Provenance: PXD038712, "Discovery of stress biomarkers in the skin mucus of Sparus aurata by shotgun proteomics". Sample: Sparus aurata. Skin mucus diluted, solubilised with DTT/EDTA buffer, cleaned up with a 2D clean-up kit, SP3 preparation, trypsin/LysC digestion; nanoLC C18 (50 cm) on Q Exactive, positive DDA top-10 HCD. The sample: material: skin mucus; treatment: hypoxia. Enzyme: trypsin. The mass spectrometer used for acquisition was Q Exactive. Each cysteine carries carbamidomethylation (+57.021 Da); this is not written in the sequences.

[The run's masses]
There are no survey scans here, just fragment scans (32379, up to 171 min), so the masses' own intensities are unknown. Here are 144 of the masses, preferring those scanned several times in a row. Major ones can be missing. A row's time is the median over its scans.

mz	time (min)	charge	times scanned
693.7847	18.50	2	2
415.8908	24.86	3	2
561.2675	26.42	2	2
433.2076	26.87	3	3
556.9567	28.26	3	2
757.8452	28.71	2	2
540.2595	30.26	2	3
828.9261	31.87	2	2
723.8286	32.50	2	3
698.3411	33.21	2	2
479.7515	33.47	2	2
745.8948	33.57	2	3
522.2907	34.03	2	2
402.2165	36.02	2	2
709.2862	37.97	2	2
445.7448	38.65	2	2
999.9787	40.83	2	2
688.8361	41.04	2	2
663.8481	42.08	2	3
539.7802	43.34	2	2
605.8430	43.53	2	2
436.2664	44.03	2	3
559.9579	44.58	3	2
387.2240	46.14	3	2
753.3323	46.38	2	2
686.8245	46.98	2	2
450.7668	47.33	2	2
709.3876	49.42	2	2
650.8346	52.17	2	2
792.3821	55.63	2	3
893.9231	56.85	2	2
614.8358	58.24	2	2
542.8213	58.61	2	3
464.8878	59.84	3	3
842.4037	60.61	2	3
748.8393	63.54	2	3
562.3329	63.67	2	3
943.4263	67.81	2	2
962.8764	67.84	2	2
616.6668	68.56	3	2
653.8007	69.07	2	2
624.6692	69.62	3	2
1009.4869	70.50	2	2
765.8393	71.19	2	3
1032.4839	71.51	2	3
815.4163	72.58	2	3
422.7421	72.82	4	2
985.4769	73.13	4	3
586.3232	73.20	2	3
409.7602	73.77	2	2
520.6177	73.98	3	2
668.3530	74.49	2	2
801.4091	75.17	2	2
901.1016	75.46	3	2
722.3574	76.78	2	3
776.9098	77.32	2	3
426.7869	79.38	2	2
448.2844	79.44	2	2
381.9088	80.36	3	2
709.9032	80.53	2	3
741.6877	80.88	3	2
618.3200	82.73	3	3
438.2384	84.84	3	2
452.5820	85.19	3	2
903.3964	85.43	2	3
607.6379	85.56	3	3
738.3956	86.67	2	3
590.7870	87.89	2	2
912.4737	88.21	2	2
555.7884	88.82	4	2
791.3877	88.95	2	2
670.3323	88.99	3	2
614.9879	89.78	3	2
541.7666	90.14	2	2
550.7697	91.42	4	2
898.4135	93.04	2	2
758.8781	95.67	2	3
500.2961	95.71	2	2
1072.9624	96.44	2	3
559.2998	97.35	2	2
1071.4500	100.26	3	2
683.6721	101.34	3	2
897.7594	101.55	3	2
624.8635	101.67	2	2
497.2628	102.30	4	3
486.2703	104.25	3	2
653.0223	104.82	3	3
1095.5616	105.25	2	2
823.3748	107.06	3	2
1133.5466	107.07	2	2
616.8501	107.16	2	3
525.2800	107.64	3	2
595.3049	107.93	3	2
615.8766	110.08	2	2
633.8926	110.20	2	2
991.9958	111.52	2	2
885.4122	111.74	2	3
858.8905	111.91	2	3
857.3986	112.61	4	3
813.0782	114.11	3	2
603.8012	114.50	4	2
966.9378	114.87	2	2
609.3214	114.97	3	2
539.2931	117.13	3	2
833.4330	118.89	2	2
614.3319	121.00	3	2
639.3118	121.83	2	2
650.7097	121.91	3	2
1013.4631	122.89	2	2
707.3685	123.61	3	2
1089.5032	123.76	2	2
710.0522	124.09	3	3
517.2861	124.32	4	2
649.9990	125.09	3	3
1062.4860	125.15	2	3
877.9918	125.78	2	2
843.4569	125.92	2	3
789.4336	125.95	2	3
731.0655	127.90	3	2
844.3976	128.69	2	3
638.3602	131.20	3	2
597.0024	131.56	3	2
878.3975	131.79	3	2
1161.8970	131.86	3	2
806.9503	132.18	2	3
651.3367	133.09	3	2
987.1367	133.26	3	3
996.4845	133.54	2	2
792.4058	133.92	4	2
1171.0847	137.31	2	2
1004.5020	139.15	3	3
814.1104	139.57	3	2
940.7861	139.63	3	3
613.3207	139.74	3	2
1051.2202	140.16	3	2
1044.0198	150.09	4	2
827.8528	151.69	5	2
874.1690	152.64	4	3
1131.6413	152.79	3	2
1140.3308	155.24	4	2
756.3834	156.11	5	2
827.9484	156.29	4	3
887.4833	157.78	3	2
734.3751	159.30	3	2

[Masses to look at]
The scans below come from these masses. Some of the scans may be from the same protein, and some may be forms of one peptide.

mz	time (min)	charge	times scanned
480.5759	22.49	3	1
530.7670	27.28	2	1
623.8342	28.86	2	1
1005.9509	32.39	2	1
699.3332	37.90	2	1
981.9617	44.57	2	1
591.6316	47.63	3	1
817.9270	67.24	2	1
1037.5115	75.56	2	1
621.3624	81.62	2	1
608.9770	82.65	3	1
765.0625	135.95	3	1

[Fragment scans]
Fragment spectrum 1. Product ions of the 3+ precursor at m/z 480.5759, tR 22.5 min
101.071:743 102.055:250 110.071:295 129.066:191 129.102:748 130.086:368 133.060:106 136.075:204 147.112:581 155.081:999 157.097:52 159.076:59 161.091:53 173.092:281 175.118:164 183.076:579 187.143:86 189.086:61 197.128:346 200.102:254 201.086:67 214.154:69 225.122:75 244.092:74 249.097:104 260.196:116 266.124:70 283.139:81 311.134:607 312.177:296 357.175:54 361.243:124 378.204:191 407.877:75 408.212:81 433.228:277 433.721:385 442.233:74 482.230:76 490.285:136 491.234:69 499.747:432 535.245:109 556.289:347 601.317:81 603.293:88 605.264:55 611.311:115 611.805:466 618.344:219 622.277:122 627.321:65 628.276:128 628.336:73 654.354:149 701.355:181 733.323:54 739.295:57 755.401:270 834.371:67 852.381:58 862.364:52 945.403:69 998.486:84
Ranked matches:
1) EAQLDQHQETIK (firm)
Source protein: Golgin A4 (GOLGA4, A0A671YR02)
Fragment assignments:
* 147.112 = y1
* 260.196 = y2
* 361.243 = y3
* 490.285 = y4
* 618.344 = y5
* 755.401 = y6
* 378.204 = y6++
* 998.486 = y8
* 499.747 = y8++
* 556.289 = y9++
* 201.086 = b2
* 129.102 = y1-H2O
* 130.086 = y1-NH3
* 601.317 = y5-NH3
* 433.228 = y7-H2O++
* 433.721 = y7-NH3++
* 491.234 = y8-NH3++
* 611.311 = y10-H2O++
* 611.805 = y10-NH3++
* 183.076 = b2-H2O
* 311.134 = b3-H2O
* 102.055 = a1
* 173.092 = a2
* 200.102 = AQ internal
* 244.092 = DQ internal
* 266.124 = QH internal
* 357.175 = QLD internal
* 101.071 = imm. Q
* 110.071 = imm. H

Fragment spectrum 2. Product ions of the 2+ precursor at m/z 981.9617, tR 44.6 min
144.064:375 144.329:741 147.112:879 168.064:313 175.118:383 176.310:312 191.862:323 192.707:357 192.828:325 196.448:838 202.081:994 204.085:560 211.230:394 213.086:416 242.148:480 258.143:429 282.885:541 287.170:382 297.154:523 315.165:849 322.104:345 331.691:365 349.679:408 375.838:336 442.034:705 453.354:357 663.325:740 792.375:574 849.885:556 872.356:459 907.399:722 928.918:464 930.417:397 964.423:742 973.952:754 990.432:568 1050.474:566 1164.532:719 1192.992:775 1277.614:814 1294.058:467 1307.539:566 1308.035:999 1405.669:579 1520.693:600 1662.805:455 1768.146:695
Ranked matches:
1) NSLQDQLNATKEEDTEK (firm)
Source protein: Golgin A4 (GOLGA4, A0A671YR02)
Fragment assignments:
* 147.112 = y1
* 1164.532 = y10
* 1277.614 = y11
* 1405.669 = y12
* 1520.693 = y13
* 202.081 = b2
* 315.165 = b3
* 258.143 = y2-H2O
* 297.154 = b3-H2O
* 287.170 = a3

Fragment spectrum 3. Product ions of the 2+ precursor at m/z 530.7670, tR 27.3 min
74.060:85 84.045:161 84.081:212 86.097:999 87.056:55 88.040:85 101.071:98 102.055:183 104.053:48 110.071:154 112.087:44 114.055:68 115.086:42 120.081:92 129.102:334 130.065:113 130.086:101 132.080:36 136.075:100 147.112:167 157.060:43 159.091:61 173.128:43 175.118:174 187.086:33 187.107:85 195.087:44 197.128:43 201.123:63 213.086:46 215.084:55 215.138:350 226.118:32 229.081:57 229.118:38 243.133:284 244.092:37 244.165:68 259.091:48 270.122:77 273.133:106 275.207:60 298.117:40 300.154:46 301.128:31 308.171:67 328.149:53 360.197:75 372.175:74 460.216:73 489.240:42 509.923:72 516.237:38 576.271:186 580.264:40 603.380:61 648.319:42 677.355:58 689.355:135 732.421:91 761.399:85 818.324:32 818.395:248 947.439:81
Ranked matches:
1) IEELSEANR (firm)
Source protein: Golgin A4 (GOLGA4, A0A671YR02)
Fragment assignments:
* 175.118 = y1
* 360.197 = y3
* 489.240 = y4
* 576.271 = y5
* 689.355 = y6
* 818.395 = y7
* 947.439 = y8
* 243.133 = b2
* 372.175 = b3
* 215.138 = a2
* 84.045 = imm. E-H2O
* 86.097 = imm. L/I
* 87.056 = imm. N
* 102.055 = imm. E
* 112.087 = imm. R-NH3

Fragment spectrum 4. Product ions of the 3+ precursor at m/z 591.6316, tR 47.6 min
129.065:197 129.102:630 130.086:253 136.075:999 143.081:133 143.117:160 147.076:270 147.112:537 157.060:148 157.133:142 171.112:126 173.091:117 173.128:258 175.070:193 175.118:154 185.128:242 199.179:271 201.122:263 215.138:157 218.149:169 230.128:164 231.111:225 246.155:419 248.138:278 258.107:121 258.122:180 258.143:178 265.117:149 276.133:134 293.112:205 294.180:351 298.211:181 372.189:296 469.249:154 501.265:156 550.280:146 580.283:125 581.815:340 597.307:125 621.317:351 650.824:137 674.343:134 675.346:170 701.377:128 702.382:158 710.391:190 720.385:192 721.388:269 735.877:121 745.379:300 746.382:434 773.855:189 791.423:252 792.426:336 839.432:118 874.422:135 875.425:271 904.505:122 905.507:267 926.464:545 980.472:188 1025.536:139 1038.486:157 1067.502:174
Ranked matches:
1) SSQGLSSTVSELQANHK (firm)
Source protein: Golgin A4 (GOLGA4, A0A671YR02)
Fragment assignments:
* 147.112 = y1
* 469.249 = y4
* 597.307 = y5
* 710.391 = y6
* 839.432 = y7
* 926.464 = y8
* 1025.536 = y9
* 650.824 = y12++
* 735.877 = y14++
* 175.070 = b2
* 129.102 = y1-H2O
* 130.086 = y1-NH3
* 580.283 = y5-NH3
* 157.060 = b2-H2O
* 147.076 = a2
* 258.143 = GLS internal

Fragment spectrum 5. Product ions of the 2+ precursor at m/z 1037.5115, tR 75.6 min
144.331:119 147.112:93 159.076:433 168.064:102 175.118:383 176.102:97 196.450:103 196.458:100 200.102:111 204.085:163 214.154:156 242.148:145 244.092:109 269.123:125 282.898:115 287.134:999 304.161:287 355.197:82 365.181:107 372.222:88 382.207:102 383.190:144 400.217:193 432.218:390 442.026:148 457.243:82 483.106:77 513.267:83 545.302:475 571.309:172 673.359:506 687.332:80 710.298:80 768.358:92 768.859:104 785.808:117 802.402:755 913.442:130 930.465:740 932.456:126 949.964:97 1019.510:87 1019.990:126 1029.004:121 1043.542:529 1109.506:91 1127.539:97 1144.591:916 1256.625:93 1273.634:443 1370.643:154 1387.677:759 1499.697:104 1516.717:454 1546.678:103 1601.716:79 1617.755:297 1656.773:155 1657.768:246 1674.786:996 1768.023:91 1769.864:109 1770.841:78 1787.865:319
Ranked matches:
1) SAQLGTENETLQEQLQER (good)
Source protein: Golgin A4 (GOLGA4, A0A671YR02)
Fragment assignments:
* 175.118 = y1
* 304.161 = y2
* 432.218 = y3
* 545.302 = y4
* 673.359 = y5
* 802.402 = y6
* 930.465 = y7
* 1043.542 = y8
* 1144.591 = y9
* 1273.634 = y10
* 1387.677 = y11
* 1516.717 = y12
* 1617.755 = y13
* 1674.786 = y14
* 1787.865 = y15
* 159.076 = b2
* 287.134 = b3
* 400.217 = b4
* 457.243 = b5
* 687.332 = b7
* 1770.841 = b16
* 913.442 = y7-NH3
* 1370.643 = y11-NH3
* 1499.697 = y12-NH3
* 1656.773 = y14-H2O
* 1657.768 = y14-NH3
* 1769.864 = y15-H2O
* 269.123 = b3-H2O
* 382.207 = b4-H2O
* 383.190 = b4-NH3
* 372.222 = a4
* 200.102 = AQ internal
* 214.154 = QL-CO internal
* 242.148 = QL internal
* 244.092 = EN internal

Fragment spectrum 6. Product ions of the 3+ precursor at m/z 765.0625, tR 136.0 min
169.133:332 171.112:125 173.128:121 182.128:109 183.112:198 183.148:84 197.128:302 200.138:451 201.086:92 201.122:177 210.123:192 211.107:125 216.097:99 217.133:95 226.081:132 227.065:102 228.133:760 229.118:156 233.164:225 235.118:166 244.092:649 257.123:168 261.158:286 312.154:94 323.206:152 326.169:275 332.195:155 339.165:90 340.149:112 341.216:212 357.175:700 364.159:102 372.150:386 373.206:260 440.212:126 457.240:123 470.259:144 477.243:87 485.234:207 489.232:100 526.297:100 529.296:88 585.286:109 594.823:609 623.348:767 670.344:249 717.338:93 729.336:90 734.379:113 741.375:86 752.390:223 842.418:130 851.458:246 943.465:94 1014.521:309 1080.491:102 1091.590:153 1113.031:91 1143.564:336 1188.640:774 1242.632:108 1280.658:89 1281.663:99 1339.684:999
Ranked matches:
1) GAQDILNELPVEYVEPHELK (firm)
Source protein: Alpha-aminoadipic semialdehyde synthase, mitochondrial (AASS, A0A671V437)
Fragment assignments:
* 526.297 = y4
* 623.348 = y5
* 752.390 = y6
* 851.458 = y7
* 1014.521 = y8
* 1143.564 = y9
* 1242.632 = y10
* 1339.684 = y11
* 670.344 = y11++
* 257.123 = b3
* 372.150 = b4
* 485.234 = b5
* 734.379 = y6-H2O
* 457.240 = a5
* 326.169 = PVE internal
* 341.216 = ILN internal
* 357.175 = QDI internal
* 364.159 = EPH internal
* 470.259 = QDIL internal
* 477.243 = PHEL internal
* 489.232 = PVEY internal
* 717.338 = PVEYVE internal

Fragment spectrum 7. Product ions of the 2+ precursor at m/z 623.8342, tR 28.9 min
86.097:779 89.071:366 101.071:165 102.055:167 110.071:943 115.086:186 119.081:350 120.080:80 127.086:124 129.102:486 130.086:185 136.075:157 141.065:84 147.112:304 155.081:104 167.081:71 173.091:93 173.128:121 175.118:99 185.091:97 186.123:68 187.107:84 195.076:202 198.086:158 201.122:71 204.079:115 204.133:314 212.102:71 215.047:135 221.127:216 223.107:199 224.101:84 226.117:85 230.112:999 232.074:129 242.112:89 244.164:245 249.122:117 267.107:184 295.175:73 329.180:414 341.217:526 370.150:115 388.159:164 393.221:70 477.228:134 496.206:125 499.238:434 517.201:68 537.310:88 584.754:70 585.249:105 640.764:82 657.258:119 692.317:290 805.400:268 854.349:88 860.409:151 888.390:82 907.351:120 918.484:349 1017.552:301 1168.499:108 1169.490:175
Ranked matches:
1) TQVILSQSQDK (firm)
Source protein: Golgin A4 (GOLGA4, A0A671YR02)
Fragment assignments:
* 147.112 = y1
* 477.228 = y4
* 692.317 = y6
* 805.400 = y7
* 918.484 = y8
* 1017.552 = y9
* 230.112 = b2
* 329.180 = b3
* 129.102 = y1-H2O
* 130.086 = y1-NH3
* 212.102 = b2-H2O
* 341.217 = QVI internal
* 86.097 = imm. L/I
* 101.071 = imm. Q

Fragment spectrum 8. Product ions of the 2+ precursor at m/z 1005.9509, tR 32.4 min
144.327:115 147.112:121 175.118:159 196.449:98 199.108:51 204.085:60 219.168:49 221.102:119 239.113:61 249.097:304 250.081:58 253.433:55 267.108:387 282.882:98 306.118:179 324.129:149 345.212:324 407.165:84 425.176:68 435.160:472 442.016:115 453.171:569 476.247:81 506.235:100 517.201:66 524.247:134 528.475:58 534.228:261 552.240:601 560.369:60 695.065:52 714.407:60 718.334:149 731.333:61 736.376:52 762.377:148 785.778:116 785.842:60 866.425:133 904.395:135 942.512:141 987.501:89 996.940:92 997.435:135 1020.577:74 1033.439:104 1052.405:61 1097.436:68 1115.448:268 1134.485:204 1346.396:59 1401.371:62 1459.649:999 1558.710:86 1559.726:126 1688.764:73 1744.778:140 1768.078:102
Ranked matches:
1) EHGEVPEVTEGEGNSDPTK (firm)
Source protein: Golgin A4 (GOLGA4, A0A671YR02)
Fragment assignments:
* 147.112 = y1
* 345.212 = y3
* 718.334 = y7
* 904.395 = y9
* 1033.439 = y10
* 1134.485 = y11
* 1459.649 = y14
* 1558.710 = y15
* 1744.778 = y17
* 267.108 = b2
* 324.129 = b3
* 453.171 = b4
* 552.240 = b5
* 249.097 = b2-H2O
* 306.118 = b3-H2O
* 435.160 = b4-H2O
* 534.228 = b5-H2O
* 239.113 = a2
* 425.176 = a4
* 524.247 = a5
* 996.940 = p-H2O++
* 997.435 = p-NH3++
* 199.108 = PT internal
* 1559.726 = y15 M+1

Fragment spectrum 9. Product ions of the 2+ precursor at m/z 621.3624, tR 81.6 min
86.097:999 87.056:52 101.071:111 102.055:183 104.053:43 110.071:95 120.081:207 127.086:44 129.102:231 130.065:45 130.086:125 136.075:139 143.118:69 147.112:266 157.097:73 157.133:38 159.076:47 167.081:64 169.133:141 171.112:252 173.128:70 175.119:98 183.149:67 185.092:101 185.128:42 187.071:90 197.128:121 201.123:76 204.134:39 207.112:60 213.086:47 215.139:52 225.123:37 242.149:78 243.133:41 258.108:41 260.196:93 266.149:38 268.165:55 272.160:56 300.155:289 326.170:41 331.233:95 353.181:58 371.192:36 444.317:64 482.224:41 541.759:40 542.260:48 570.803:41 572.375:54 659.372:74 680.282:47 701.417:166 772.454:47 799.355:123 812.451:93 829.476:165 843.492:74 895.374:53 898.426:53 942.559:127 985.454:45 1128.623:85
Ranked matches:
1) LGELQEQLALK (good)
Source protein: Golgin A4 (GOLGA4, A0A671YR02)
Fragment assignments:
* 147.112 = y1
* 260.196 = y2
* 331.233 = y3
* 444.317 = y4
* 572.375 = y5
* 701.417 = y6
* 829.476 = y7
* 942.559 = y8
* 1128.623 = y10
* 171.112 = b2
* 300.155 = b3
* 129.102 = y1-H2O
* 130.086 = y1-NH3
* 812.451 = y7-NH3
* 143.118 = a2
* 272.160 = a3
* 157.133 = LA-CO internal
* 159.076 = GE-CO internal
* 185.128 = LA internal
* 187.071 = GE internal
* 215.139 = EL-CO internal
* 225.123 = EL-H2O internal
* 242.149 = LQ internal
* 243.133 = EL internal
* 258.108 = QE internal
* 353.181 = ELQ-H2O internal
* 371.192 = ELQ internal
* 86.097 = imm. L/I
* 101.071 = imm. Q
* 102.055 = imm. E

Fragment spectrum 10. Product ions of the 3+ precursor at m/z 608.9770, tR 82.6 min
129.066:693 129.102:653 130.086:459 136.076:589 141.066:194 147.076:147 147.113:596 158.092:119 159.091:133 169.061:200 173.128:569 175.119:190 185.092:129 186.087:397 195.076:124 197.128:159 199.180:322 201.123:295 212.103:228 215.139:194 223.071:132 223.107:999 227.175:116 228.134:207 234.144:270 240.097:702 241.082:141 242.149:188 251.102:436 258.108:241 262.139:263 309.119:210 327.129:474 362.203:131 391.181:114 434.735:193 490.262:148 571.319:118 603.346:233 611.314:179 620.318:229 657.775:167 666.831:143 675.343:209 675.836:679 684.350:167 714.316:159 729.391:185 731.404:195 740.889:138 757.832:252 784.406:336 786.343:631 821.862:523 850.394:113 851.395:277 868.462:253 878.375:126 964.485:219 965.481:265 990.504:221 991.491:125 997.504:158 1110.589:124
Ranked matches:
1) EQSLQELEHQLQQSK (firm)
Source protein: Golgin A4 (GOLGA4, A0A671YR02)
Fragment assignments:
* 147.113 = y1
* 234.144 = y2
* 362.203 = y3
* 490.262 = y4
* 603.346 = y5
* 731.404 = y6
* 868.462 = y7
* 434.735 = y7++
* 997.504 = y8
* 1110.589 = y9
* 620.318 = y10++
* 684.350 = y11++
* 740.889 = y12++
* 784.406 = y13++
* 258.108 = b2
* 129.102 = y1-H2O
* 130.086 = y1-NH3
* 611.314 = y10-H2O++
* 675.343 = y11-H2O++
* 675.836 = y11-NH3++
* 240.097 = b2-H2O
* 241.082 = b2-NH3
* 327.129 = b3-H2O

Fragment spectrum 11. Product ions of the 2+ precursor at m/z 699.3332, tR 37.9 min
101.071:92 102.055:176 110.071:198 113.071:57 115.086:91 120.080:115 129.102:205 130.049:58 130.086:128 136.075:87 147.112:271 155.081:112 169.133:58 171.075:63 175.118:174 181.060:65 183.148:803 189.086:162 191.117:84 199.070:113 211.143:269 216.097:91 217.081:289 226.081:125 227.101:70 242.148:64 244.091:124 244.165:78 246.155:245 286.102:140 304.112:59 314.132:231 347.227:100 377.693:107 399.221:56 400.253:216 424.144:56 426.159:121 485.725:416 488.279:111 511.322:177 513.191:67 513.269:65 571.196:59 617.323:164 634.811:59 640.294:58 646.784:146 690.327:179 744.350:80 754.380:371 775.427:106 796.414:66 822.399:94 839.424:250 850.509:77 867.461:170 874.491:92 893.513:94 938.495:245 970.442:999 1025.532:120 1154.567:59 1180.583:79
Ranked matches:
1) ENESALHEIEAR (firm)
Source protein: Golgin A4 (GOLGA4, A0A671YR02)
Fragment assignments:
* 175.118 = y1
* 246.155 = y2
* 488.279 = y4
* 617.323 = y5
* 754.380 = y6
* 377.693 = y6++
* 867.461 = y7
* 938.495 = y8
* 1025.532 = y9
* 513.269 = y9++
* 1154.567 = y10
* 634.811 = y11++
* 244.091 = b2
* 226.081 = b2-H2O
* 513.191 = b5-H2O
* 102.055 = a1
* 216.097 = a2
* 690.327 = p-H2O++
* 110.071 = imm. H

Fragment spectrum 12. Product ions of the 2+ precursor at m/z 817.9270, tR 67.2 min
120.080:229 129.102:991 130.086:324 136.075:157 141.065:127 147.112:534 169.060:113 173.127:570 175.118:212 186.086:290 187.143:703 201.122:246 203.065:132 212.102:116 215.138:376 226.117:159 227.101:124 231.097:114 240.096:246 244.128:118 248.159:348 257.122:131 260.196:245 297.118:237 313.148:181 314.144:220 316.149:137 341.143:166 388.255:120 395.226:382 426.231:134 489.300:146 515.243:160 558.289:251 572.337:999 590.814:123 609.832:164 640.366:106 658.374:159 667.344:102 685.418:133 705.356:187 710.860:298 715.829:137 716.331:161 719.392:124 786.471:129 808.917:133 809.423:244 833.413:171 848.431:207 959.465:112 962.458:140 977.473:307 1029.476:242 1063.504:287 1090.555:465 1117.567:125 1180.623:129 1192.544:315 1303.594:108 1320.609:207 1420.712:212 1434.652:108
Ranked matches:
1) TLSDKLEETETQLK (firm)
Source protein: Golgin A4 (GOLGA4, A0A671YR02)
Fragment assignments:
* 147.112 = y1
* 260.196 = y2
* 388.255 = y3
* 489.300 = y4
* 719.392 = y6
* 848.431 = y7
* 977.473 = y8
* 1090.555 = y9
* 609.832 = y10++
* 667.344 = y11++
* 1420.712 = y12
* 710.860 = y12++
* 215.138 = b2
* 658.374 = b6
* 129.102 = y1-H2O
* 130.086 = y1-NH3
* 959.465 = y8-H2O
* 640.366 = b6-H2O
* 187.143 = a2
* 808.917 = p-H2O++
* 316.149 = LSD internal
* 809.423 = p-H2O++ M+1
Apparently also in the isolation window: ANQQETEQFYFTK (2+, m/z 817.38): b2 186.086, y2 248.159, b3 314.144, y3 395.226, y4 558.289, y5 705.356, y6 833.413, y7 962.458, y8 1063.504, y9 1192.544, y10 1320.609

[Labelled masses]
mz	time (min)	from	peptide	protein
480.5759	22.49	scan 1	EAQLDQHQETIK	GOLGA4
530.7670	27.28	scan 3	IEELSEANR	GOLGA4
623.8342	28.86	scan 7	TQVILSQSQDK	GOLGA4
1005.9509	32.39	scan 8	EHGEVPEVTEGEGNSDPTK	GOLGA4
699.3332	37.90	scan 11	ENESALHEIEAR	GOLGA4
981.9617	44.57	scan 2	NSLQDQLNATKEEDTEK	GOLGA4
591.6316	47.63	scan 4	SSQGLSSTVSELQANHK	GOLGA4
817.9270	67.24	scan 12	TLSDKLEETETQLK	GOLGA4
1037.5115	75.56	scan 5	SAQLGTENETLQEQLQER	GOLGA4
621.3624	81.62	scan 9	LGELQEQLALK	GOLGA4
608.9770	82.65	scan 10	EQSLQELEHQLQQSK	GOLGA4
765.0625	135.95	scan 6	GAQDILNELPVEYVEPHELK	AASS

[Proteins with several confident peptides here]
- Scans 1, 2, 3, 4, 5, 7, 8, 9, 10, 11 and 12: 11 peptides of Golgin A4 (GOLGA4, A0A671YR02). These scans cover residues 233-243, 325-343, 373-390, 894-908, 1022-1038, 1163-1179, 1182-1195, 1286-1294, 1448-1458, 1668-1679 and 1705-1716 of its 2044 residues.